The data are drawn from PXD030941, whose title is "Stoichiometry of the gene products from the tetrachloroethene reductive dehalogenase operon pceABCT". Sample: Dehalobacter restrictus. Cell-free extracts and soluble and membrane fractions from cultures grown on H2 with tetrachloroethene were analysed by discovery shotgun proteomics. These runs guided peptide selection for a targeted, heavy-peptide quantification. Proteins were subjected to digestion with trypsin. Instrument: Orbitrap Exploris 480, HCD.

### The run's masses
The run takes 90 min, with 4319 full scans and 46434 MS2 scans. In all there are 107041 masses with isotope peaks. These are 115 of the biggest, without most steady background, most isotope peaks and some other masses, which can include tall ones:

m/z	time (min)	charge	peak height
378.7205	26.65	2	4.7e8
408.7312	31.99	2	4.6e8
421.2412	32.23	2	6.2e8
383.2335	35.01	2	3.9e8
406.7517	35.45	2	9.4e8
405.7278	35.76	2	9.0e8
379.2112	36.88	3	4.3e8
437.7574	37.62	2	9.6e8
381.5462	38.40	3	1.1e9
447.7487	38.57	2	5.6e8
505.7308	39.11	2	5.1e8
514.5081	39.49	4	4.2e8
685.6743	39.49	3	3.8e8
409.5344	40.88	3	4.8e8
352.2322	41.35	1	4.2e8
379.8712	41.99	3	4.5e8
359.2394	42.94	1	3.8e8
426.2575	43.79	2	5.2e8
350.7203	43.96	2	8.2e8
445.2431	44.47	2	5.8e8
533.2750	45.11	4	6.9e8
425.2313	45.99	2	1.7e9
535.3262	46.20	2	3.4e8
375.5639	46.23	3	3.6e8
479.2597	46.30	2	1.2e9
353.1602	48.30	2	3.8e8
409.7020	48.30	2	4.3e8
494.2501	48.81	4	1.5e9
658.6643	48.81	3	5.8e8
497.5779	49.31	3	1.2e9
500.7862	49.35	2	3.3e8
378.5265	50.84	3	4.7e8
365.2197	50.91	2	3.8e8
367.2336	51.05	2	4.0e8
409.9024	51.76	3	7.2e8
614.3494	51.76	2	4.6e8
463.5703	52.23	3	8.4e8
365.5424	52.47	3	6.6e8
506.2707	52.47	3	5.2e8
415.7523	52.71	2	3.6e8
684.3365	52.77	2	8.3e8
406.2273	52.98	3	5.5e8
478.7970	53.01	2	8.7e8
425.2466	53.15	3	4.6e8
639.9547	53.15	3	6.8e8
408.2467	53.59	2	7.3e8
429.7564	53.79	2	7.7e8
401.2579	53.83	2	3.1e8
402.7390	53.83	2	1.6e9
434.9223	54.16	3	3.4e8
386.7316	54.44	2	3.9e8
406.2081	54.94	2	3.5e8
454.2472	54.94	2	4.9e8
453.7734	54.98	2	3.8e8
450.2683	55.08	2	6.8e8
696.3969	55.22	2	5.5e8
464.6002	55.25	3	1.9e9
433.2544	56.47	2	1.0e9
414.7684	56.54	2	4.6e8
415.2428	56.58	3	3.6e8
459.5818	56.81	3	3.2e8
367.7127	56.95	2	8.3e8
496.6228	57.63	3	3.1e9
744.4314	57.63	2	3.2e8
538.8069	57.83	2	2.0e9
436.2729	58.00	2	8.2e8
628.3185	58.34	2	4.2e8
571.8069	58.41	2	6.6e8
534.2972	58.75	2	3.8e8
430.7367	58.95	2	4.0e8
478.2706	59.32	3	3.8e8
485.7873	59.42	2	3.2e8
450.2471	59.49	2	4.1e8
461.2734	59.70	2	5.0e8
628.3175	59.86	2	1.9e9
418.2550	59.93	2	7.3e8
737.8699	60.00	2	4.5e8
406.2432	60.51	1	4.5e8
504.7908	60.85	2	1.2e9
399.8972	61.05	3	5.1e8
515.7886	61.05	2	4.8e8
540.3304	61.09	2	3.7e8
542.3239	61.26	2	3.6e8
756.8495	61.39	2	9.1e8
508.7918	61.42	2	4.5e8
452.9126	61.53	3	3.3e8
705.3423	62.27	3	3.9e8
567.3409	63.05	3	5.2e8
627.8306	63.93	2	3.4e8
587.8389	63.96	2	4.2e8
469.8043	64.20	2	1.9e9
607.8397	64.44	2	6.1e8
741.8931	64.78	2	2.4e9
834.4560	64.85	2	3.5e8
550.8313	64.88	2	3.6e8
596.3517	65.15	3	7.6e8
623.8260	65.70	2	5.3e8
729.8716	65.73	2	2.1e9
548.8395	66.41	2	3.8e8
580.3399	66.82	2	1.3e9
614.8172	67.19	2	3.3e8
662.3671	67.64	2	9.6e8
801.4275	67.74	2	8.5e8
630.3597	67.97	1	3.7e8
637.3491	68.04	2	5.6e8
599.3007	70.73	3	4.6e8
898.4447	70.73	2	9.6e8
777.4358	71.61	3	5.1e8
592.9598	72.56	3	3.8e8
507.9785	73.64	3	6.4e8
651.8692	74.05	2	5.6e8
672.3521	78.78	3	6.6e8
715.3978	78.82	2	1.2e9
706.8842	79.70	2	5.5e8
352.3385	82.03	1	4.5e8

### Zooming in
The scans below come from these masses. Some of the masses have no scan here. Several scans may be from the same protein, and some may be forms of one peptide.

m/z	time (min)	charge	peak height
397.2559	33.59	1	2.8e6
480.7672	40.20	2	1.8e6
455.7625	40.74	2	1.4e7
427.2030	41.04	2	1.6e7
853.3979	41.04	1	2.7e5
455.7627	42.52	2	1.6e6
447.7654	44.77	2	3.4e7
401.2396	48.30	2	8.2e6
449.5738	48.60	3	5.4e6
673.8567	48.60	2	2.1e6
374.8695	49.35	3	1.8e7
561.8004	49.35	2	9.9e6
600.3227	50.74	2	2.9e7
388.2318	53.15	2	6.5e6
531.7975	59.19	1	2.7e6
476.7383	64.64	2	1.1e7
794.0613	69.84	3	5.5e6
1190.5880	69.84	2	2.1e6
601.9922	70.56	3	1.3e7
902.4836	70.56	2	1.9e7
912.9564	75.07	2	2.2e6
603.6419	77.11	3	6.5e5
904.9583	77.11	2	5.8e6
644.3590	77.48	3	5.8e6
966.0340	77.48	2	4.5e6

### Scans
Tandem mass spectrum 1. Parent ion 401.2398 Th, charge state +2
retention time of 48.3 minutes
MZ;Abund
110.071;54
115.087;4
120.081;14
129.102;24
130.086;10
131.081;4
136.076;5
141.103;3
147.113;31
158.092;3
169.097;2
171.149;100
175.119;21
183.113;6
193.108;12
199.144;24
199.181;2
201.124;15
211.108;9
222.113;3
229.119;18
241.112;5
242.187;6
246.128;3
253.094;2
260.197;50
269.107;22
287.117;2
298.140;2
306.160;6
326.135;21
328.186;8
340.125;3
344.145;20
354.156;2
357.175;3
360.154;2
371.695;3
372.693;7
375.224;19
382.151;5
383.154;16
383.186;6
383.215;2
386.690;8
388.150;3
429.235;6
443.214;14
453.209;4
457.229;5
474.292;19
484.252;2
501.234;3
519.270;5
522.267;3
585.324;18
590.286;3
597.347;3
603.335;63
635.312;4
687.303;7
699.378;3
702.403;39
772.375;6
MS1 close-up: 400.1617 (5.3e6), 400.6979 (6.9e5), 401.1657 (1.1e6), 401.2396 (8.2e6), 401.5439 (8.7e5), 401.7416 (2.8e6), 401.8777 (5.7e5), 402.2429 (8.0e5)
Putative IDs:
1. VVEVDLK | high
Ion assignments: 171.149 -> a2 | 603.335 -> y5 | 260.197 -> y2 | 702.403 -> y6 | 147.113 -> y1 | 129.102 -> y1-H2O | 199.144 -> b2 | 326.135 -> int EVD-H2O | 344.145 -> int EVD | 375.224 -> y3 | 474.292 -> y4 | 585.324 -> y5-H2O | 229.119 -> int VE | 201.124 -> int VE-CO | 443.214 -> int VEVD | 130.086 -> y1-NH3 | 211.108 -> int VE-H2O | 328.186 -> b3 | 242.187 -> y2-H2O | 457.229 -> int EVDL

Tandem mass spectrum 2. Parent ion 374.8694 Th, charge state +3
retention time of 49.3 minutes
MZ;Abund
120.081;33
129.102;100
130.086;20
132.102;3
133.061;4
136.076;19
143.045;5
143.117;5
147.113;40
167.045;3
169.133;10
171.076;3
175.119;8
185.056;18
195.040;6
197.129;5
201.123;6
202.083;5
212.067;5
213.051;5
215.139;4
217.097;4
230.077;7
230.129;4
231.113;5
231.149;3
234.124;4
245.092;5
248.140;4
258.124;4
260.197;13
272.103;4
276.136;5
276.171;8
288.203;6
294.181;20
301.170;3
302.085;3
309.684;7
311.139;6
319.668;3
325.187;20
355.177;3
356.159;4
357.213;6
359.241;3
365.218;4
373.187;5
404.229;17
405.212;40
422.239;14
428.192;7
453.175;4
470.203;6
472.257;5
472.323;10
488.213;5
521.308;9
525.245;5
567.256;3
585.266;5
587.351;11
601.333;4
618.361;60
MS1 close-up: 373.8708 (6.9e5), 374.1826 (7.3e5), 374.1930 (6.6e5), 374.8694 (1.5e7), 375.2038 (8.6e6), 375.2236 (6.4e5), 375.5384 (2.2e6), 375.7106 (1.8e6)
Putative IDs:
1. DNFKPVQFK | high
Ion assignments: 129.102 -> y1-H2O | 618.361 -> y5 | 405.212 -> y3-NH3 | 147.113 -> y1 | 120.081 -> immonium F | 130.086 -> y1-NH3 | 294.181 -> y2 | 325.187 -> int PVQ | 404.229 -> y3-H2O | 422.239 -> y3 | 169.133 -> int PV-CO | 521.308 -> y4 | 276.171 -> y2-H2O | 230.077 -> b2 | 309.684 -> y5^2 | 202.083 -> a2 | 472.257 -> int PVQF | 488.213 -> b4-NH3 | 213.051 -> b2-NH3 | 212.067 -> b2-H2O | 585.266 -> b5-NH3 | 197.129 -> int PV | 276.136 -> int QF | 248.140 -> int QF-CO | 365.218 -> y6-NH3^2 | 601.333 -> y5-NH3 | 301.170 -> y5-NH3^2

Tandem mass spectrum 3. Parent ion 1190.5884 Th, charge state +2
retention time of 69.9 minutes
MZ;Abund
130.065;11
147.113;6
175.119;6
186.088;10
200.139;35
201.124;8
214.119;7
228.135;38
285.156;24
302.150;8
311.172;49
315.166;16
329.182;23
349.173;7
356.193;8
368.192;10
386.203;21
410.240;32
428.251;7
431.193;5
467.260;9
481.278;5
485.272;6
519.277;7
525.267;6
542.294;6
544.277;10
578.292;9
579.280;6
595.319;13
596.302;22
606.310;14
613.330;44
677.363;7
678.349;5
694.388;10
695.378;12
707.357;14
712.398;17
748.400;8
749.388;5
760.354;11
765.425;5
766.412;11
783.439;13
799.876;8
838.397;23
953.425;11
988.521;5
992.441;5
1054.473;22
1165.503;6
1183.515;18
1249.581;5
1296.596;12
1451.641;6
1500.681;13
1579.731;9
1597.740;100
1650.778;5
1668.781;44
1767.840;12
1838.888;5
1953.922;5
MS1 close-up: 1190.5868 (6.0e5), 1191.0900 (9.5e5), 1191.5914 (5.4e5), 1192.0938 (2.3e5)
Putative IDs:
1. NITVNAVAPGFIETDMTSGLSDK | high
Ion assignments: 1597.740 -> y15 | 311.172 -> b3-H2O | 1668.781 -> y16 | 613.330 -> b6 | 228.135 -> b2 | 200.139 -> a2 | 410.240 -> b4-H2O | 285.156 -> int VNA | 838.397 -> y8 | 329.182 -> b3 | 596.302 -> b6-NH3 | 1054.473 -> y10 | 386.203 -> int TVNA | 1183.515 -> y11 | 712.398 -> b7 | 315.166 -> int TVN | 707.357 -> y7 | 606.310 -> y6 | 783.439 -> b8 | 595.319 -> b6-H2O | 1500.681 -> y14 | 1296.596 -> y12 | 1767.840 -> y17 | 695.378 -> b7-NH3 | 953.425 -> y9 | 766.412 -> b8-NH3 | 694.388 -> b7-H2O | 186.088 -> int NA | 544.277 -> int PGFIE | 1579.731 -> y15-H2O | 356.193 -> int NAVA | 302.150 -> int PGF | 201.124 -> int TV | 519.277 -> y5 | 349.173 -> y3 | 214.119 -> int VN | 428.251 -> b4 | 525.267 -> b5-NH3 | 542.294 -> b5 | 147.113 -> y1 | 1165.503 -> y11-H2O | 765.425 -> b8-H2O | 1838.888 -> y18 | 1650.778 -> y16-H2O

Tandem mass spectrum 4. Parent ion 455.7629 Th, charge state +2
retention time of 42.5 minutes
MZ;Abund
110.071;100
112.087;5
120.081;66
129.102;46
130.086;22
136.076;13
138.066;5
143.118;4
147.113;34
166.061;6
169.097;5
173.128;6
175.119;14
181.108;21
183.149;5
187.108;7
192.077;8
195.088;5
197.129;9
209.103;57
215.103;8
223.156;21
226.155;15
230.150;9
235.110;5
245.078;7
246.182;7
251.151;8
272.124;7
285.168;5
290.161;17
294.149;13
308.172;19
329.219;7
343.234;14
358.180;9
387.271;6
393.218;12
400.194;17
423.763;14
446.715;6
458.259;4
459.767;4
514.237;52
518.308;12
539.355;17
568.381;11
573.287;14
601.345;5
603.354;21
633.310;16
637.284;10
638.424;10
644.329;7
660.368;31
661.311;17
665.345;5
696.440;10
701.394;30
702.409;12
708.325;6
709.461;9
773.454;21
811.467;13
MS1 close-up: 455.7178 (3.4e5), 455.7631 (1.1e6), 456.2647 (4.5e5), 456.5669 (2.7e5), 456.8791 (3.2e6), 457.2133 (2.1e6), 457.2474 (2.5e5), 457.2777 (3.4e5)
Putative IDs:
1. HAVPIM[Oxidation]VK | high
Ion assignments: 110.071 -> immonium H | 209.103 -> b2 | 129.102 -> y1-H2O | 147.113 -> y1 | 130.086 -> y1-NH3 | 603.354 -> y5 | 181.108 -> a2 | 773.454 -> y7 | 308.172 -> b3 | 290.161 -> b3-H2O | 539.355 -> y5-CH4SO | 423.763 -> p-CH4SO^2 | 518.308 -> b5 | 393.218 -> y3 | 638.424 -> y6-CH4SO | 358.180 -> int PIM[Oxidation] | 709.461 -> y7-CH4SO | 329.219 -> y3-CH4SO | 246.182 -> y2 | 665.345 -> b6 | 601.345 -> b6-CH4SO

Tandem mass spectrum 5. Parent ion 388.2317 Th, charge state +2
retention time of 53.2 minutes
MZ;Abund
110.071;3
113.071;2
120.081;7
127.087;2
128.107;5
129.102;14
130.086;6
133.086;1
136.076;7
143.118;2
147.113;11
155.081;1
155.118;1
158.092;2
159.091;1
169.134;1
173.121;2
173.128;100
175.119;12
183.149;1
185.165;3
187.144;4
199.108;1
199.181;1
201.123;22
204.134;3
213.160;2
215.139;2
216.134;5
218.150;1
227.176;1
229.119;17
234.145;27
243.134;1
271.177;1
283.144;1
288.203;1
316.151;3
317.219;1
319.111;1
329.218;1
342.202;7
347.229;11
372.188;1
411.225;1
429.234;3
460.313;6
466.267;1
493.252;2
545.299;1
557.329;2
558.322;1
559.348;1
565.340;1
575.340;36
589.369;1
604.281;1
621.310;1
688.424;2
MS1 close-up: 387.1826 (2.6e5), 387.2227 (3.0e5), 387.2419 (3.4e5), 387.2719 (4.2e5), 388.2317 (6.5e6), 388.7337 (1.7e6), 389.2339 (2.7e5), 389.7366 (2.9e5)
Putative IDs: not identified

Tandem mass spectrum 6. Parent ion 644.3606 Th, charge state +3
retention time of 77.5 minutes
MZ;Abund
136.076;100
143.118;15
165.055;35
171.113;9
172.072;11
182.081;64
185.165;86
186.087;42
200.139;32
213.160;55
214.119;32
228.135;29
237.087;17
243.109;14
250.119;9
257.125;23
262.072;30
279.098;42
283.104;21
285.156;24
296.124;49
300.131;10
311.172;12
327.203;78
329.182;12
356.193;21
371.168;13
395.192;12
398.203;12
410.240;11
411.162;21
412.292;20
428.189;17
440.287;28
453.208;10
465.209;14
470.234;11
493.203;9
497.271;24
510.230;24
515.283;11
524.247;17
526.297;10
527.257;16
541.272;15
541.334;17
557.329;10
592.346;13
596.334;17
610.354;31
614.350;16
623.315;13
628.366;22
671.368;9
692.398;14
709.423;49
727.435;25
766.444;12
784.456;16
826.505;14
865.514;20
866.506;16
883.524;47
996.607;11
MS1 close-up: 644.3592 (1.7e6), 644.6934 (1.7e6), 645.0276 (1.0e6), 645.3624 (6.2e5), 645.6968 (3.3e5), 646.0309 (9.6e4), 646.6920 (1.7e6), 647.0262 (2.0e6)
Putative IDs:
1. IVNITSVVGILGNAGQVNY | high
Ion assignments: 136.076 -> immonium Y | 185.165 -> a2 | 327.203 -> b3 | 182.081 -> y1 | 213.160 -> b2 | 296.124 -> y2 | 709.423 -> b7-H2O | 883.524 -> b9 | 279.098 -> y2-NH3 | 186.087 -> int NA | 214.119 -> int VN | 200.139 -> int NI-CO | 610.354 -> b6-H2O | 228.135 -> int NI | 440.287 -> b4 | 727.435 -> b7 | 285.156 -> int LGN | 257.125 -> int AGQ | 628.366 -> b6 | 356.193 -> int LGNA | 865.514 -> b9-H2O | 412.292 -> a4 | 541.334 -> b5 | 866.506 -> b9-NH3 | 143.118 -> int GI-CO | 826.505 -> b8 | 243.109 -> int GNA | 371.168 -> int NAGQ | 329.182 -> int NIT | 395.192 -> y3 | 311.172 -> int NIT-H2O | 996.607 -> b10 | 172.072 -> int GN | 300.131 -> int GNAG | 171.113 -> int GI

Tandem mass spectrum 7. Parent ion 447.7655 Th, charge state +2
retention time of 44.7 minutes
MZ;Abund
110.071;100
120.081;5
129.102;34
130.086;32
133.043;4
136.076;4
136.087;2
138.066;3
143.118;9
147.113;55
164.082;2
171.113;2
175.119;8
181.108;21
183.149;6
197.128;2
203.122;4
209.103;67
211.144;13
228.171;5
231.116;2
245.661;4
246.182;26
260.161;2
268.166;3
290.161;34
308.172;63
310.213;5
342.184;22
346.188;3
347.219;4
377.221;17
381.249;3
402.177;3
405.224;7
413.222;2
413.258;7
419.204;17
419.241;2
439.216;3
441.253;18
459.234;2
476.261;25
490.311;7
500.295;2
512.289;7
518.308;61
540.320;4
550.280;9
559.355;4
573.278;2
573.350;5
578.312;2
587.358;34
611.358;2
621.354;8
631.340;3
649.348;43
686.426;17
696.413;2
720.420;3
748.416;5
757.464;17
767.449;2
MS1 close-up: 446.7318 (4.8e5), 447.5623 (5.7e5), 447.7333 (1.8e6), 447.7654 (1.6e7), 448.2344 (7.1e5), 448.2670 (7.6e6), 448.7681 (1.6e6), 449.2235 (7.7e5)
Against scan 4, this peptide measures about 15.99 Da lighter. The peaks in common include scan 4's b2, b3, b5, y1 and y2. Moved by the same mass: scan 4's b6 to 649.348, y3 to 377.221, y5 to 587.358, y7 to 757.464.
Putative IDs:
1. HAVPIMVK | high
Ion assignments: 110.071 -> immonium H | 209.103 -> b2 | 308.172 -> b3 | 518.308 -> b5 | 147.113 -> y1 | 649.348 -> b6 | 129.102 -> y1-H2O | 587.358 -> y5 | 290.161 -> b3-H2O | 130.086 -> y1-NH3 | 246.182 -> y2 | 342.184 -> int PIM | 181.108 -> a2 | 441.253 -> int VPIM | 686.426 -> y6 | 377.221 -> y3 | 757.464 -> y7 | 211.144 -> int PI | 143.118 -> int AV-CO | 621.354 -> a6 | 490.311 -> a5 | 405.224 -> b4 | 183.149 -> int PI-CO | 228.171 -> y2-H2O | 748.416 -> b7 | 310.213 -> int VPI | 203.122 -> int MV-CO | 720.420 -> a7 | 268.166 -> int AVP | 631.340 -> b6-H2O | 381.249 -> int AVPI | 500.295 -> b5-H2O | 197.128 -> int VP | 171.113 -> int AV | 231.116 -> int MV

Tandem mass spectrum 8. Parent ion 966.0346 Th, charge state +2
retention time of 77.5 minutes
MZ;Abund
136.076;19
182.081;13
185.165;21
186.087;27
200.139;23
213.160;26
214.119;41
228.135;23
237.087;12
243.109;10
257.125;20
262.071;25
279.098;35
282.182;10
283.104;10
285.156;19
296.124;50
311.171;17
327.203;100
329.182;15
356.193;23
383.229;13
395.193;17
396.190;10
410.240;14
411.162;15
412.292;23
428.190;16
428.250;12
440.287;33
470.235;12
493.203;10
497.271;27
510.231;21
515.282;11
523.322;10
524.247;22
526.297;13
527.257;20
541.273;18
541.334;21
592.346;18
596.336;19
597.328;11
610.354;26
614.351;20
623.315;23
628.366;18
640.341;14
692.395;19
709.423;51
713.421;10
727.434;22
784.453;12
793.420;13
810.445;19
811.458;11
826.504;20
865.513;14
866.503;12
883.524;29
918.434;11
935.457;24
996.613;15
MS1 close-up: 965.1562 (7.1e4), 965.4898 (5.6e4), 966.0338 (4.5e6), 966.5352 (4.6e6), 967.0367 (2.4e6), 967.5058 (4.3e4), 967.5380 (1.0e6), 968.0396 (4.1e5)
Same neutral mass as scan 6, at another charge and at about the same time. Shared peaks include scan 6's b6, b7, b8, b9, b10, y1, y2 and y3.
Putative IDs:
1. IVNITSVVGILGNAGQVNY | high
Ion assignments: 327.203 -> b3 | 709.423 -> b7-H2O | 296.124 -> y2 | 214.119 -> int VN | 279.098 -> y2-NH3 | 440.287 -> b4 | 883.524 -> b9 | 186.087 -> int NA | 610.354 -> b6-H2O | 213.160 -> b2 | 935.457 -> y9 | 228.135 -> int NI | 356.193 -> int LGNA | 200.139 -> int NI-CO | 412.292 -> a4 | 727.434 -> b7 | 185.165 -> a2 | 541.334 -> b5 | 257.125 -> int AGQ | 826.504 -> b8 | 285.156 -> int LGN | 136.076 -> immonium Y | 628.366 -> b6 | 311.171 -> int NIT-H2O | 395.193 -> y3 | 329.182 -> int NIT | 996.613 -> b10 | 865.513 -> b9-H2O | 182.081 -> y1 | 428.250 -> int VNIT | 866.503 -> b9-NH3 | 918.434 -> y9-NH3 | 243.109 -> int GNA | 523.322 -> b5-H2O

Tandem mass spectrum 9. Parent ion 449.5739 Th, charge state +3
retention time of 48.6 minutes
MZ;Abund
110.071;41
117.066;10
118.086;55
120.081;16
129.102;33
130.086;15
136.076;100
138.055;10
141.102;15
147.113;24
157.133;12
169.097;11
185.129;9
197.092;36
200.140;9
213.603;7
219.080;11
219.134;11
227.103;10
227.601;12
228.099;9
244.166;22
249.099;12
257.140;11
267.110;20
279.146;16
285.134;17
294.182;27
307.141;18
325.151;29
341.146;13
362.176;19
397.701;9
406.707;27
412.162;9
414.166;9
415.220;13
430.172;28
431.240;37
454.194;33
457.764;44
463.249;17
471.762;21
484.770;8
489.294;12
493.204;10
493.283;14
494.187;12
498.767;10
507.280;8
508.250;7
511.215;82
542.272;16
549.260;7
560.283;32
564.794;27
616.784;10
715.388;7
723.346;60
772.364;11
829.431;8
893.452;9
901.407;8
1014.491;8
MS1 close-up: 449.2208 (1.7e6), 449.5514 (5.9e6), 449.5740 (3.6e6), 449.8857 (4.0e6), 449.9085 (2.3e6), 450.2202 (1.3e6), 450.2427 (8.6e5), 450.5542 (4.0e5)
Putative IDs:
1. RFGKPENIADTV | high
Ion assignments: 118.086 -> y1 | 564.794 -> b10^2 | 406.707 -> b7-NH3^2 | 471.762 -> b8^2 | 463.249 -> b8-NH3^2 | 120.081 -> immonium F | 415.220 -> b7^2 | 489.294 -> b4 | 219.134 -> y2 | 498.767 -> b9-NH3^2 | 829.431 -> b7 | 507.280 -> b9^2 | 715.388 -> b6

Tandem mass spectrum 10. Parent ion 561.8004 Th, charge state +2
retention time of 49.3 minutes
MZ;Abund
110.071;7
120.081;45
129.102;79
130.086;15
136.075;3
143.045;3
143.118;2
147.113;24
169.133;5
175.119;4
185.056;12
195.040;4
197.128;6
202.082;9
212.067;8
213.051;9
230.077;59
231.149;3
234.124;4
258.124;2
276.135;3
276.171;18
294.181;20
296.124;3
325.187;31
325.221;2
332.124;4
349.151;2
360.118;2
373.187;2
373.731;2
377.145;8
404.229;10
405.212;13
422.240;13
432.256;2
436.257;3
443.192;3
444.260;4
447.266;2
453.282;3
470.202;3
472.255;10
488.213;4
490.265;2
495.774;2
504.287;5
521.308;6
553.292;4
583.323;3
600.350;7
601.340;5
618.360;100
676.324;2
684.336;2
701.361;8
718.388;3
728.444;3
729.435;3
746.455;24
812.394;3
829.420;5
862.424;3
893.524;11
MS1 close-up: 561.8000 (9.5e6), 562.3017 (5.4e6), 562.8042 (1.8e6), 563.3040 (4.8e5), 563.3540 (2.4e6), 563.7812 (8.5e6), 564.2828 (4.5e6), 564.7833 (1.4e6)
The same neutral mass as scan 2, at another charge and at about the same time. Shared peaks include scan 2's b2, y1, y2, y3, y4 and y5.
Putative IDs:
1. DNFKPVQFK | high
Ion assignments: 618.360 -> y5 | 129.102 -> y1-H2O | 230.077 -> b2 | 120.081 -> immonium F | 325.187 -> int PVQ | 746.455 -> y6 | 147.113 -> y1 | 294.181 -> y2 | 276.171 -> y2-H2O | 130.086 -> y1-NH3 | 405.212 -> y3-NH3 | 422.240 -> y3 | 893.524 -> y7 | 404.229 -> y3-H2O | 472.255 -> int PVQF | 202.082 -> a2 | 213.051 -> b2-NH3 | 212.067 -> b2-H2O | 377.145 -> b3 | 701.361 -> b6 | 521.308 -> y4 | 197.128 -> int PV | 169.133 -> int PV-CO | 504.287 -> y8^2 | 601.340 -> y5-NH3 | 829.420 -> b7 | 553.292 -> p-NH3^2 | 488.213 -> b4-NH3 | 453.282 -> int KPVQ | 276.135 -> int QF | 729.435 -> y6-NH3 | 812.394 -> b7-NH3 | 447.266 -> y7^2 | 360.118 -> b3-NH3 | 373.731 -> y6^2 | 349.151 -> a3 | 495.774 -> y8-NH3^2 | 325.221 -> int KPV | 684.336 -> b6-NH3

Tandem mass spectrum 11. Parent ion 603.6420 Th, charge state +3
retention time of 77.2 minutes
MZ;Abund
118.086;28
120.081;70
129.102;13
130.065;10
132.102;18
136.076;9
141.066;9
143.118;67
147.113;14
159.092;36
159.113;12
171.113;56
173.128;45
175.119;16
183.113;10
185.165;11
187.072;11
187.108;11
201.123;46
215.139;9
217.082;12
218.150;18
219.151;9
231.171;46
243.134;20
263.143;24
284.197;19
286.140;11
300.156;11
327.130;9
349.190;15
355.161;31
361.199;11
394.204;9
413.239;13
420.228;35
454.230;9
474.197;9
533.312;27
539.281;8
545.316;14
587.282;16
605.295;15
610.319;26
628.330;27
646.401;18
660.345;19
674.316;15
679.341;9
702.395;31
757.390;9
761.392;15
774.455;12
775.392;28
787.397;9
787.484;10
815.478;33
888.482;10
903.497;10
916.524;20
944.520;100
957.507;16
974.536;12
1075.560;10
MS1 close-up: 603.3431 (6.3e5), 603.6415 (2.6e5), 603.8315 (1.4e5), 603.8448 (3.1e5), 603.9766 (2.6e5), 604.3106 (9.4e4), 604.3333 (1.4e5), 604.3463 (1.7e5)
Putative IDs:
1. ADVSVFSEAEQLIAMAK | high
Ion assignments: 120.081 -> immonium F | 201.123 -> y2-NH3 | 420.228 -> y4 | 355.161 -> b4-H2O | 533.312 -> y5 | 646.401 -> y6 | 218.150 -> y2 | 957.507 -> y9-NH3 | 349.190 -> y3 | 147.113 -> y1 | 129.102 -> y1-H2O | 974.536 -> y9 | 774.455 -> y7 | 187.072 -> b2 | 286.140 -> b3 | 903.497 -> y8 | 454.230 -> b5-H2O

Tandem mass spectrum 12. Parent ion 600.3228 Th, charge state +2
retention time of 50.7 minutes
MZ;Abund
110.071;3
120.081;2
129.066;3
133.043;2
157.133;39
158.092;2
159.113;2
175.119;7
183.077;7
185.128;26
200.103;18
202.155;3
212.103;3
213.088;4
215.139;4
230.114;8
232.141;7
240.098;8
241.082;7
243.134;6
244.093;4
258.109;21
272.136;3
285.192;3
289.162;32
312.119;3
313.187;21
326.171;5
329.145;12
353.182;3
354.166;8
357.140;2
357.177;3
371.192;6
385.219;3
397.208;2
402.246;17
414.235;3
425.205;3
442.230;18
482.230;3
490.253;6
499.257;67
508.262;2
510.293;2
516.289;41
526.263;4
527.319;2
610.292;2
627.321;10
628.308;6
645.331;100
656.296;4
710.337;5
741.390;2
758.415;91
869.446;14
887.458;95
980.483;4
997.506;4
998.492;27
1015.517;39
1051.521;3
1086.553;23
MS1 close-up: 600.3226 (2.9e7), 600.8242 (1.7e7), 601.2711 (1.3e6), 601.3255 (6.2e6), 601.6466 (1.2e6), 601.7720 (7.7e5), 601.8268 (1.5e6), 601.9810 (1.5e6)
Putative IDs:
1. LAQEIENLGGR | high
Ion assignments: 645.331 -> y6 | 887.458 -> y8 | 758.415 -> y7 | 499.257 -> y5-NH3 | 516.289 -> y5 | 1015.517 -> y9 | 157.133 -> a2 | 289.162 -> y3 | 998.492 -> y9-NH3 | 185.128 -> b2 | 1086.553 -> y10 | 258.109 -> int QE | 313.187 -> b3 | 442.230 -> b4 | 200.103 -> int AQ | 402.246 -> y4 | 869.446 -> y8-H2O | 329.145 -> int AQE | 627.321 -> y6-H2O | 240.098 -> int QE-H2O | 230.114 -> int QE-CO | 175.119 -> y1 | 232.141 -> y2 | 628.308 -> y6-NH3 | 371.192 -> int QEI | 243.134 -> int EI | 997.506 -> y9-H2O | 215.139 -> int EI-CO | 244.093 -> int EN | 357.177 -> int IEN | 414.235 -> a4 | 353.182 -> int QEI-H2O | 425.205 -> b4-NH3 | 272.136 -> y3-NH3 | 385.219 -> y4-NH3 | 285.192 -> a3 | 508.262 -> y9^2 | 741.390 -> y7-NH3 | 158.092 -> y1-NH3

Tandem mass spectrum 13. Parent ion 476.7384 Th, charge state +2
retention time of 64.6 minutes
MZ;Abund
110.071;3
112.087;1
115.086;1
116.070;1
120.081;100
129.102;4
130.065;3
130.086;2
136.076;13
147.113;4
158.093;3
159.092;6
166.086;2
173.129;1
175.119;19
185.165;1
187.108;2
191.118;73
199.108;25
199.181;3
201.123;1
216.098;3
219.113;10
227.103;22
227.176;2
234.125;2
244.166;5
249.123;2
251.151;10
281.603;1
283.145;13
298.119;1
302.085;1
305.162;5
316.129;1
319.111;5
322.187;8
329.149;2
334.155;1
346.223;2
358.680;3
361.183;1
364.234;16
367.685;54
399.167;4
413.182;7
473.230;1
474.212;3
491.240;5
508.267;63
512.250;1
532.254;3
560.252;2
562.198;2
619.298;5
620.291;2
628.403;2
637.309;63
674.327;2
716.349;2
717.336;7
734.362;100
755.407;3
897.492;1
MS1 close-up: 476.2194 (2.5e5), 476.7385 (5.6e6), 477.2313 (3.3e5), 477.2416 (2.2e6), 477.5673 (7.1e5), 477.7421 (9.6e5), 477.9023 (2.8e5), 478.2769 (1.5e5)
Putative IDs:
1. AFPEWFR | high
Ion assignments: 734.362 -> y5 | 120.081 -> immonium F | 191.118 -> a2 | 508.267 -> y3 | 637.309 -> y4 | 367.685 -> y5^2 | 199.108 -> int PE-CO | 227.103 -> int PE | 175.119 -> y1 | 219.113 -> b2 | 322.187 -> y2 | 413.182 -> int PEW | 717.336 -> y5-NH3 | 159.092 -> immonium W | 619.298 -> y4-H2O | 305.162 -> y2-NH3 | 491.240 -> y3-NH3 | 358.680 -> y5-H2O^2 | 158.093 -> y1-NH3 | 560.252 -> int FPEW | 716.349 -> y5-H2O | 334.155 -> int WF | 112.087 -> immonium R-NH3 | 316.129 -> int EW | 298.119 -> int EW-H2O

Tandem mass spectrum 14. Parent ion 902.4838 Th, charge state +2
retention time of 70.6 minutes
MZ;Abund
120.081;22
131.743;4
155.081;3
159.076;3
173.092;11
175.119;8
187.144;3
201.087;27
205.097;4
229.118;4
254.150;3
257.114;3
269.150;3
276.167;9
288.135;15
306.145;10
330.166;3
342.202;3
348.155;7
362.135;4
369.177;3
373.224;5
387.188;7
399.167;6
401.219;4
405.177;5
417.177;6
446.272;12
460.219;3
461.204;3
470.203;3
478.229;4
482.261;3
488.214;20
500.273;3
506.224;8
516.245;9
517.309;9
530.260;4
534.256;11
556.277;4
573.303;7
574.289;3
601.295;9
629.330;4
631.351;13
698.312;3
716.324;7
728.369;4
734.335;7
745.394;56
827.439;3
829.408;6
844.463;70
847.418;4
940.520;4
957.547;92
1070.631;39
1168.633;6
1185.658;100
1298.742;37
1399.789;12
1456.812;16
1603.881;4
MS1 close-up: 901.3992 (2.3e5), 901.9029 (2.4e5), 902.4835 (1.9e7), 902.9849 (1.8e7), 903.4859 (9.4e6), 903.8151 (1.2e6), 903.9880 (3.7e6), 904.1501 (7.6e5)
Putative IDs:
1. AEFGTIDILVNNAGITR | high
Ion assignments: 1185.658 -> y11 | 957.547 -> y9 | 844.463 -> y8 | 745.394 -> y7 | 1070.631 -> y10 | 1298.742 -> y12 | 201.087 -> b2 | 120.081 -> immonium F | 488.214 -> b5-H2O | 1456.812 -> y14 | 288.135 -> int FGT-H2O | 631.351 -> y6 | 446.272 -> y4 | 1399.789 -> y13 | 173.092 -> a2 | 306.145 -> int FGT | 601.295 -> b6-H2O | 517.309 -> y5 | 276.167 -> y2 | 175.119 -> y1 | 506.224 -> b5 | 716.324 -> b7-H2O | 734.335 -> b7 | 348.155 -> b3 | 387.188 -> int GTID | 829.408 -> b8-H2O | 1168.633 -> y11-NH3 | 405.177 -> b4 | 728.369 -> y7-NH3 | 940.520 -> y9-NH3 | 205.097 -> int FG | 847.418 -> b8 | 1603.881 -> y15 | 229.118 -> int ID | 478.229 -> a5 | 159.076 -> int GT | 330.166 -> int TID | 342.202 -> int IDI | 827.439 -> y8-NH3

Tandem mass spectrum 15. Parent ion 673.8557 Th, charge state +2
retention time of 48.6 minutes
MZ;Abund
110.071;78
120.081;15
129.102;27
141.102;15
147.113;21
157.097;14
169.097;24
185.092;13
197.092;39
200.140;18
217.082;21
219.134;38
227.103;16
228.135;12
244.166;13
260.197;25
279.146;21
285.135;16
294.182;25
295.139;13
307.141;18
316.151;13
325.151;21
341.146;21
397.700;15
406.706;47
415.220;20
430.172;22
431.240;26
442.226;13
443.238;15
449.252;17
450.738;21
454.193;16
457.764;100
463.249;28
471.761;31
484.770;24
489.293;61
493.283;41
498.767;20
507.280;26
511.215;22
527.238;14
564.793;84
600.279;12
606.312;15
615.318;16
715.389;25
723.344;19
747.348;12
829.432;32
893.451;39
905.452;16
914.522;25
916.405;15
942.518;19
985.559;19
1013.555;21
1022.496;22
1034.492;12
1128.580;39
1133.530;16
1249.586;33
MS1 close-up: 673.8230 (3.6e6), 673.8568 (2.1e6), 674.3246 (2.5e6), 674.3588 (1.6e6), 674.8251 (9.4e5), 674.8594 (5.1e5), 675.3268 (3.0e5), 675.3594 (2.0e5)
The same neutral mass as scan 9, in a different charge state and at about the same time. Recurring here: scan 9's b4, b6, b7, b7^2, b8^2, b9^2, b10^2 and y2.
Putative IDs:
1. RFGKPENIADTV | high
Ion assignments: 564.793 -> b10^2 | 489.293 -> b4 | 406.706 -> b7-NH3^2 | 1128.580 -> b10 | 219.134 -> y2 | 829.432 -> b7 | 471.761 -> b8^2 | 463.249 -> b8-NH3^2 | 507.280 -> b9^2 | 914.522 -> a8 | 715.389 -> b6 | 1013.555 -> b9 | 341.146 -> int PEN | 498.767 -> b9-NH3^2 | 415.220 -> b7^2 | 985.559 -> a9 | 942.518 -> b8 | 615.318 -> b11^2 | 120.081 -> immonium F | 606.312 -> b11-H2O^2 | 316.151 -> y3-H2O

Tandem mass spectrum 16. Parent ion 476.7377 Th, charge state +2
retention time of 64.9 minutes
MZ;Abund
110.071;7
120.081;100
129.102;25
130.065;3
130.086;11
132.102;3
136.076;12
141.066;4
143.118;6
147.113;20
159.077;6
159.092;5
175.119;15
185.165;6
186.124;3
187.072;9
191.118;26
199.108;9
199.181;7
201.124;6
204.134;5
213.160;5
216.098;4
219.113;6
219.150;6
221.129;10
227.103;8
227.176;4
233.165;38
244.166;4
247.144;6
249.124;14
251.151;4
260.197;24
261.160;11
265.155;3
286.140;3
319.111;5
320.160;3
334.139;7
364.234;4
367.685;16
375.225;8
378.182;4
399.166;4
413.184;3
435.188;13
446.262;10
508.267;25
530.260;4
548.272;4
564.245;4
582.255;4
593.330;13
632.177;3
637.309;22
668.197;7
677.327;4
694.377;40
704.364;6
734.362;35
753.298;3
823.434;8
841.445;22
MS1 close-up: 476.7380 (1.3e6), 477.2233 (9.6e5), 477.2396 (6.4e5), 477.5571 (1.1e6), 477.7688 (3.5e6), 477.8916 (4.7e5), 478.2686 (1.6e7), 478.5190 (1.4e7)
The same precursor as scan 13 and at about the same time. The peaks in common include that scan's b2, y1, y3, y4, y5 and y5^2.
Putative IDs:
1. AFPEWFR | fairly high
Ion assignments: 120.081 -> immonium F | 734.362 -> y5 | 191.118 -> a2 | 508.267 -> y3 | 637.309 -> y4 | 367.685 -> y5^2 | 175.119 -> y1 | 219.113 -> b2 | 159.092 -> immonium W | 413.184 -> int PEW

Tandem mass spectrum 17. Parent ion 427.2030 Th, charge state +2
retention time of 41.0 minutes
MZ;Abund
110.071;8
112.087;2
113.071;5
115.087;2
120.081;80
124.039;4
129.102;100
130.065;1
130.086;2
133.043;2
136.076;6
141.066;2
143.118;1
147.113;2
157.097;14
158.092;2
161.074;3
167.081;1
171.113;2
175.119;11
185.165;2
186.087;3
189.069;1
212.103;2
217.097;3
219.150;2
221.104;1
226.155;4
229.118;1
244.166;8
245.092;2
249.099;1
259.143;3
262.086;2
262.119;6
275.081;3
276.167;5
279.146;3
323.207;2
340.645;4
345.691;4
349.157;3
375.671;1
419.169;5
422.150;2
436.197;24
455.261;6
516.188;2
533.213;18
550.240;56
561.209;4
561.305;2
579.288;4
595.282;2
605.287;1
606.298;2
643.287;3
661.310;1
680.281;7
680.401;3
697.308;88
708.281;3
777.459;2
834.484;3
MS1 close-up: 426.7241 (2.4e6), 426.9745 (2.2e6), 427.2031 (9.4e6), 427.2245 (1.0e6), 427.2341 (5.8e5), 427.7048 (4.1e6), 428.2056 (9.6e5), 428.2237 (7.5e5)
Putative IDs:
1. GVFNC[Carbamidomethyl]TR | high
Ion assignments: 129.102 -> a2 | 697.308 -> y5 | 120.081 -> immonium F | 550.240 -> y4 | 436.197 -> y3 | 533.213 -> y4-NH3 | 157.097 -> b2 | 175.119 -> y1 | 680.281 -> y5-NH3 | 262.119 -> int FN | 276.167 -> y2 | 419.169 -> y3-NH3 | 340.645 -> y5-NH3^2 | 561.209 -> b5-NH3 | 349.157 -> y5^2 | 259.143 -> y2-NH3 | 275.081 -> int NC[Carbamidomethyl] | 158.092 -> y1-NH3 | 133.043 -> immonium C(cam) | 422.150 -> int FNC[Carbamidomethyl] | 262.086 -> int C[Carbamidomethyl]T | 112.087 -> immonium R-NH3

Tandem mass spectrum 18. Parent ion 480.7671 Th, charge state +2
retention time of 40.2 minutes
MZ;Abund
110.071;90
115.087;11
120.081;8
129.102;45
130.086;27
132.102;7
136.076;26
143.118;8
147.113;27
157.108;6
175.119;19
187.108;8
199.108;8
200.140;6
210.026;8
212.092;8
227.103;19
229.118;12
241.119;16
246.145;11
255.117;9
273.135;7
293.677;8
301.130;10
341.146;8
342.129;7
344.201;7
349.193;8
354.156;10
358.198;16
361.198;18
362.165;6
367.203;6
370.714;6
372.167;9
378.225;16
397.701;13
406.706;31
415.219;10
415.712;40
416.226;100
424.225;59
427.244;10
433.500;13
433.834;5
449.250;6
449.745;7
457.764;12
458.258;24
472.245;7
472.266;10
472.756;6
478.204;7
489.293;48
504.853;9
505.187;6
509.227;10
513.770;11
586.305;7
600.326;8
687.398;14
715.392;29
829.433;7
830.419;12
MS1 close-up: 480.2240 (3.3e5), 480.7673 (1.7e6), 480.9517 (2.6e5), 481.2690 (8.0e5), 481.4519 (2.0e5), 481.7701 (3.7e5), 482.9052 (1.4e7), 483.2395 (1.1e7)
Against scan 15, this peptide measures about 386.18 Da lighter. Recurring here: scan 15's b4, b6, b7 and b7^2.
Putative IDs:
1. RFGKPENI | fairly high
Ion assignments: 489.293 -> b4 | 406.706 -> b7-NH3^2 | 715.392 -> b6 | 361.198 -> b3 | 358.198 -> b6^2 | 687.398 -> a6 | 229.118 -> y2-NH3 | 246.145 -> y2 | 472.266 -> b4-NH3 | 415.219 -> b7^2 | 341.146 -> int PEN | 349.193 -> b6-H2O^2 | 293.677 -> b5^2 | 120.081 -> immonium F | 472.245 -> y4 | 829.433 -> b7 | 132.102 -> y1

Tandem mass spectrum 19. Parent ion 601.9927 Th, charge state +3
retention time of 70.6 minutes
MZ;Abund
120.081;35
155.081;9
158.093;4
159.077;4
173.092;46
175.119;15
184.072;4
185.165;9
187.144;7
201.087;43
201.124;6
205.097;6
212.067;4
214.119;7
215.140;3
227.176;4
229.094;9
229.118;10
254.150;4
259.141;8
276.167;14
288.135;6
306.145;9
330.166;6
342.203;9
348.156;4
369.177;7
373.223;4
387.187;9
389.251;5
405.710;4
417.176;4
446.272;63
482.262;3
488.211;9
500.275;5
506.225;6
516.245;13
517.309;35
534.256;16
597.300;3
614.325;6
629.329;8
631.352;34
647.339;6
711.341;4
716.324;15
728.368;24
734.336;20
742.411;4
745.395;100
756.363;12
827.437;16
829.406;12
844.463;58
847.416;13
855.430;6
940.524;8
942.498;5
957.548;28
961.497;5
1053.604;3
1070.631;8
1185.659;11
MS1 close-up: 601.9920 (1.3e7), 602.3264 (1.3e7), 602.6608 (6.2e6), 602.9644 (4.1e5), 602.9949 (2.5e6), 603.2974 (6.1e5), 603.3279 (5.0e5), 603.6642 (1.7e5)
The same neutral mass as scan 14, in a different charge state and at about the same time. Shared peaks include scan 14's y4, y5, y6, y7, y8, y9, y10 and y11.
Putative IDs:
1. AEFGTIDILVNNAGITR | high
Ion assignments: 745.395 -> y7 | 446.272 -> y4 | 844.463 -> y8 | 173.092 -> a2 | 201.087 -> b2 | 517.309 -> y5 | 120.081 -> immonium F | 631.352 -> y6 | 957.548 -> y9 | 728.368 -> y7-NH3 | 734.336 -> b7 | 827.437 -> y8-NH3 | 716.324 -> b7-H2O | 175.119 -> y1 | 276.167 -> y2 | 847.416 -> b8 | 829.406 -> b8-H2O | 1185.659 -> y11 | 229.118 -> int ID | 342.203 -> int IDI | 229.094 -> int NN | 488.211 -> b5-H2O | 306.145 -> int FGT | 387.187 -> int GTID | 259.141 -> y2-NH3 | 940.524 -> y9-NH3 | 1070.631 -> y10 | 187.144 -> int TI-CO | 214.119 -> int VN | 201.124 -> int ID-CO | 506.225 -> b5 | 288.135 -> int FGT-H2O | 614.325 -> y6-NH3 | 330.166 -> int TID | 205.097 -> int FG | 942.498 -> b9-H2O | 389.251 -> y3 | 348.156 -> b3 | 227.176 -> int IL | 158.093 -> y1-NH3 | 159.077 -> int GT | 215.140 -> int TI | 1053.604 -> y10-NH3

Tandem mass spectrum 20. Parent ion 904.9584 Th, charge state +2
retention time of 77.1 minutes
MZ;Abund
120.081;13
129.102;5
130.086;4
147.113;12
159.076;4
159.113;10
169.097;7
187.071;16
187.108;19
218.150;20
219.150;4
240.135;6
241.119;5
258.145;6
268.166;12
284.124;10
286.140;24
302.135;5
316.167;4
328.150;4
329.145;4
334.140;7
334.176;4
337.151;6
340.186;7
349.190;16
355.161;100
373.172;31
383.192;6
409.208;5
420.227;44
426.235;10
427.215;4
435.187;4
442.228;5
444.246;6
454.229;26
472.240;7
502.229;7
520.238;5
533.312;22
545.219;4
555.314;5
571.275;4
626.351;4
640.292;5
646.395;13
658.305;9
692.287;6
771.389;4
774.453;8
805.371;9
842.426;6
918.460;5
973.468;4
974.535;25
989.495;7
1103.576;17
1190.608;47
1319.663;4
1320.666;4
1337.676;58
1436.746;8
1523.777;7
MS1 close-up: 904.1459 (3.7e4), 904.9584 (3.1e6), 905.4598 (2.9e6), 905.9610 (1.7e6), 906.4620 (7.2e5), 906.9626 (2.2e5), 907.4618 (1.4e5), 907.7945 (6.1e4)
The same neutral mass as scan 11, in a different charge state and at about the same time. Recurring here: that scan's y1, y2, y3, y4, y5, y6, y7 and y9.
Putative IDs:
1. ADVSVFSEAEQLIAMAK | high
Ion assignments: 355.161 -> b4-H2O | 1337.676 -> y12 | 1190.608 -> y11 | 420.227 -> y4 | 373.172 -> b4 | 454.229 -> b5-H2O | 974.535 -> y9 | 286.140 -> b3 | 533.312 -> y5 | 218.150 -> y2 | 187.108 -> int VS | 1103.576 -> y10 | 187.071 -> b2 | 349.190 -> y3 | 646.395 -> y6 | 120.081 -> immonium F | 147.113 -> y1 | 159.113 -> int VS-CO | 284.124 -> int DVS-H2O | 774.453 -> y7 | 1436.746 -> y13 | 169.097 -> int VS-H2O | 1523.777 -> y14 | 472.240 -> b5 | 444.246 -> a5 | 258.145 -> a3 | 129.102 -> y1-H2O | 442.228 -> int AEQL | 302.135 -> int DVS | 329.145 -> int AEQ | 334.176 -> int SVF | 316.167 -> int IAM | 1320.666 -> y12-H2O M+1 | 130.086 -> y1-NH3 | 1319.663 -> y12-H2O | 159.076 -> a2 | 435.187 -> int FSEA

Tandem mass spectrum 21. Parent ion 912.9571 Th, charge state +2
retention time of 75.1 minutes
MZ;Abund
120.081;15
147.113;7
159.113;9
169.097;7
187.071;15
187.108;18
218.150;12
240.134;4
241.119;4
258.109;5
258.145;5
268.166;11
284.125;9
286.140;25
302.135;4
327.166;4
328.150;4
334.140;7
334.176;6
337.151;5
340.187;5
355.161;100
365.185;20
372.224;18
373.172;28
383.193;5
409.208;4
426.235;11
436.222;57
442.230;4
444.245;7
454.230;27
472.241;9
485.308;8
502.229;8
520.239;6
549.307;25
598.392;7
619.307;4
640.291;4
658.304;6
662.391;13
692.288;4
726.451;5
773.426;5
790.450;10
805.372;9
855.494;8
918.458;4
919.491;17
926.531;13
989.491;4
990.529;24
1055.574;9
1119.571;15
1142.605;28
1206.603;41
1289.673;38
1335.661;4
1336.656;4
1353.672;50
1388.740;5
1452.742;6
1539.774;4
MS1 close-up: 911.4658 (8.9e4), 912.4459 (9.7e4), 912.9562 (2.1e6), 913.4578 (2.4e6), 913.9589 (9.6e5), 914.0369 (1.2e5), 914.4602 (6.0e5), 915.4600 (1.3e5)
Relative to scan 11, the neutral mass is about 16.00 Da heavier. Shared peaks include scan 11's b2, b3, y1 and y2. Shifted by that mass: that scan's y3 to 365.185, y4 to 436.222, y5 to 549.307, y6 to 662.391, y7 to 790.450.
Putative IDs:
1. ADVSVFSEAEQLIAM[Oxidation]AK | high
Ion assignments: 355.161 -> b4-H2O | 436.222 -> y4 | 1353.672 -> y12 | 1206.603 -> y11 | 1289.673 -> y12-CH4SO | 373.172 -> b4 | 1142.605 -> y11-CH4SO | 454.230 -> b5-H2O | 549.307 -> y5 | 286.140 -> b3 | 990.529 -> y9 | 365.185 -> y3 | 372.224 -> y4-CH4SO | 187.108 -> int VS | 919.491 -> y8 | 1119.571 -> y10 | 187.071 -> b2 | 120.081 -> immonium F | 662.391 -> y6 | 926.531 -> y9-CH4SO | 218.150 -> y2 | 790.450 -> y7 | 472.241 -> b5 | 1055.574 -> y10-CH4SO | 284.125 -> int DVS-H2O | 159.113 -> int VS-CO | 855.494 -> y8-CH4SO | 485.308 -> y5-CH4SO | 444.245 -> a5 | 147.113 -> y1 | 169.097 -> int VS-H2O | 598.392 -> y6-CH4SO | 1452.742 -> y13 | 334.176 -> int SVF | 726.451 -> y7-CH4SO | 1388.740 -> y13-CH4SO | 258.145 -> a3 | 258.109 -> int EQ | 773.426 -> y7-NH3 | 1539.774 -> y14 | 619.307 -> b6 | 302.135 -> int DVS | 442.230 -> int AEQL | 1336.656 -> y12-NH3 | 1335.661 -> y12-H2O

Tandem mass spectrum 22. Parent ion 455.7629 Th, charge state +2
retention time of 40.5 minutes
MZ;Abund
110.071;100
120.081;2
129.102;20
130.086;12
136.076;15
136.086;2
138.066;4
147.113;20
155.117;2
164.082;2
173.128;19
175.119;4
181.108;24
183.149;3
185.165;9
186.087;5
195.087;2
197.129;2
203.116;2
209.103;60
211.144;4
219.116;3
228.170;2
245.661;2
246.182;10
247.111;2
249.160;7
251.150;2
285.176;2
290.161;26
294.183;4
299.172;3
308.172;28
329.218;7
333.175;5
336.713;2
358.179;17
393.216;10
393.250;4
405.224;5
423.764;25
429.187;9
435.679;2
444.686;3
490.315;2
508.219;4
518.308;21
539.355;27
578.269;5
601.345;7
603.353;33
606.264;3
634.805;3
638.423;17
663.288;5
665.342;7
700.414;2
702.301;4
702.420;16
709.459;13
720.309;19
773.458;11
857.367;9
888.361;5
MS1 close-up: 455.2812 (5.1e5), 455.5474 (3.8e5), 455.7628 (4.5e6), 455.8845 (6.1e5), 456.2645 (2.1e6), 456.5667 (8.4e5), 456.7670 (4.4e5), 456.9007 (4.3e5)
The same precursor as scan 4, but 2 min earlier. Recurring here: scan 4's b3, b5, b6, y1, y2, y3, y5 and y7.
Putative IDs:
1. HAVPIM[Oxidation]VK | high
Ion assignments: 110.071 -> immonium H | 209.103 -> b2 | 603.353 -> y5 | 308.172 -> b3 | 539.355 -> y5-CH4SO | 290.161 -> b3-H2O | 423.764 -> p-CH4SO^2 | 181.108 -> a2 | 518.308 -> b5 | 147.113 -> y1 | 129.102 -> y1-H2O | 358.179 -> int PIM[Oxidation] | 638.423 -> y6-CH4SO | 702.420 -> y6 | 709.459 -> y7-CH4SO | 130.086 -> y1-NH3 | 773.458 -> y7 | 393.216 -> y3 | 246.182 -> y2 | 665.342 -> b6 | 329.218 -> y3-CH4SO | 601.345 -> b6-CH4SO | 333.175 -> b6^2 | 405.224 -> b4 | 211.144 -> int PI | 219.116 -> int M[Oxidation]V-CO | 183.149 -> int PI-CO | 490.315 -> a5 | 228.170 -> y2-H2O | 197.129 -> int VP | 700.414 -> b7-CH4SO | 203.116 -> b4^2 | 247.111 -> int M[Oxidation]V

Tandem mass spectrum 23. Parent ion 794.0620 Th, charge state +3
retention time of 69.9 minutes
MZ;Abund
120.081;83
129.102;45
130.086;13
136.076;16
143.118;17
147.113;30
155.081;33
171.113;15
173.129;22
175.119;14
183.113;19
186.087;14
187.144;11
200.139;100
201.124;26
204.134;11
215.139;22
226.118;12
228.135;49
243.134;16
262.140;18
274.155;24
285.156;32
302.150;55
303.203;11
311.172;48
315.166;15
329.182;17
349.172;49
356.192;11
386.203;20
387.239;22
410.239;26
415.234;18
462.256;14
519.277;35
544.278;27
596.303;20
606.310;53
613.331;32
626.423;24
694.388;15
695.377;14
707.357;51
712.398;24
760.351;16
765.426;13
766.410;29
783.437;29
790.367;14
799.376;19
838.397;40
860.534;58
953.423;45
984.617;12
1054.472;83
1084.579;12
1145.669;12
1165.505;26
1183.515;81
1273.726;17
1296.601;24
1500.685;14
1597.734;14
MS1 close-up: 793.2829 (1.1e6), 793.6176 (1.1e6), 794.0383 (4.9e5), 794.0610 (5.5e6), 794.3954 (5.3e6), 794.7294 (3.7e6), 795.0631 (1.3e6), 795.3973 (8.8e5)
Same neutral mass as scan 3, in a different charge state and at about the same time. The peaks in common include that scan's y7, y8, y9, y10, y11, y12, y14 and y15.
Putative IDs:
1. NITVNAVAPGFIETDMTSGLSDK | high
Ion assignments: 200.139 -> a2 | 120.081 -> immonium F | 1054.472 -> y10 | 1183.515 -> y11 | 302.150 -> int PGF | 606.310 -> y6 | 707.357 -> y7 | 228.135 -> b2 | 349.172 -> y3 | 311.172 -> b3-H2O | 953.423 -> y9 | 129.102 -> y1-H2O | 838.397 -> y8 | 519.277 -> y5 | 155.081 -> int PG | 613.331 -> b6 | 285.156 -> int VNA | 147.113 -> y1 | 783.437 -> b8 | 766.410 -> b8-NH3 | 544.278 -> int PGFIE | 1165.505 -> y11-H2O | 410.239 -> b4-H2O | 201.124 -> int TV | 712.398 -> b7 | 1296.601 -> y12 | 215.139 -> int IT | 173.129 -> int TV-CO | 386.203 -> int TVNA | 596.303 -> b6-NH3 | 183.113 -> int TV-H2O | 799.376 -> y15^2 | 415.234 -> int PGFI | 262.140 -> y2 | 143.118 -> int AV-CO | 329.182 -> b3 | 243.134 -> int IE | 315.166 -> int TVN | 694.388 -> b7-H2O | 171.113 -> int AV | 695.377 -> b7-NH3 | 1597.734 -> y15 | 186.087 -> int NA | 462.256 -> y4 | 790.367 -> y15-H2O^2 | 1500.685 -> y14 | 130.086 -> y1-NH3 | 765.426 -> b8-H2O | 226.118 -> int APG | 1084.579 -> b11 | 187.144 -> int IT-CO | 356.192 -> int NAVA

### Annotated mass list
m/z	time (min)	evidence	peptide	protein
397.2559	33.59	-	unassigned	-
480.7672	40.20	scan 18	RFGKPENI	fabG
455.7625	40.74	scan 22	HAVPIM[Oxidation]VK	fabG
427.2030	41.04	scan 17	GVFNC[Carbamidomethyl]TR	fabG
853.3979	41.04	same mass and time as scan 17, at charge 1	GVFNC[Carbamidomethyl]TR	fabG
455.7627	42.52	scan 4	HAVPIM[Oxidation]VK	fabG
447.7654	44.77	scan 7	HAVPIMVK	fabG
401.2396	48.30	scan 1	VVEVDLK	fabG
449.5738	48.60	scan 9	RFGKPENIADTV	fabG
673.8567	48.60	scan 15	RFGKPENIADTV	fabG
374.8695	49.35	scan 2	DNFKPVQFK	YbgC/FadM family acyl-CoA thioesterase (A0A857DFN7)
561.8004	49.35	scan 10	DNFKPVQFK	YbgC/FadM family acyl-CoA thioesterase (A0A857DFN7)
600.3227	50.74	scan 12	LAQEIENLGGR	fabG
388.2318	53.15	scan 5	unassigned	-
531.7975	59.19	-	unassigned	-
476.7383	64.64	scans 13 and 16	AFPEWFR	YbgC/FadM family acyl-CoA thioesterase (A0A857DFN7)
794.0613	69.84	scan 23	NITVNAVAPGFIETDMTSGLSDK	fabG
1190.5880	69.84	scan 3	NITVNAVAPGFIETDMTSGLSDK	fabG
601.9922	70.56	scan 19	AEFGTIDILVNNAGITR	fabG
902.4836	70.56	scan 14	AEFGTIDILVNNAGITR	fabG
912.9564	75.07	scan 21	ADVSVFSEAEQLIAM[Oxidation]AK	fabG
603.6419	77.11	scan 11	ADVSVFSEAEQLIAMAK	fabG
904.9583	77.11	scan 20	ADVSVFSEAEQLIAMAK	fabG
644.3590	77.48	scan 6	IVNITSVVGILGNAGQVNY	fabG
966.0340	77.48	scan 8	IVNITSVVGILGNAGQVNY	fabG

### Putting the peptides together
- Scans 1, 3, 4, 6, 7, 8, 9, 11, 12, 14, 15, 17, 18, 19, 20, 21, 22 and 23: 10 peptides of 3-oxoacyl-[acyl-carrier-protein] reductase (fabG, A0A857DLU7). These scans cover residues 45-55, 61-94, 109-130, 136-154, 176-198 and 211-222 of its 246 residues.
- Scans 2, 10, 13 and 16: 2 peptides of YbgC/FadM family acyl-CoA thioesterase (GQ588_05280, A0A857DFN7). These scans cover residues 118-126 and 128-134 of its 143 residues.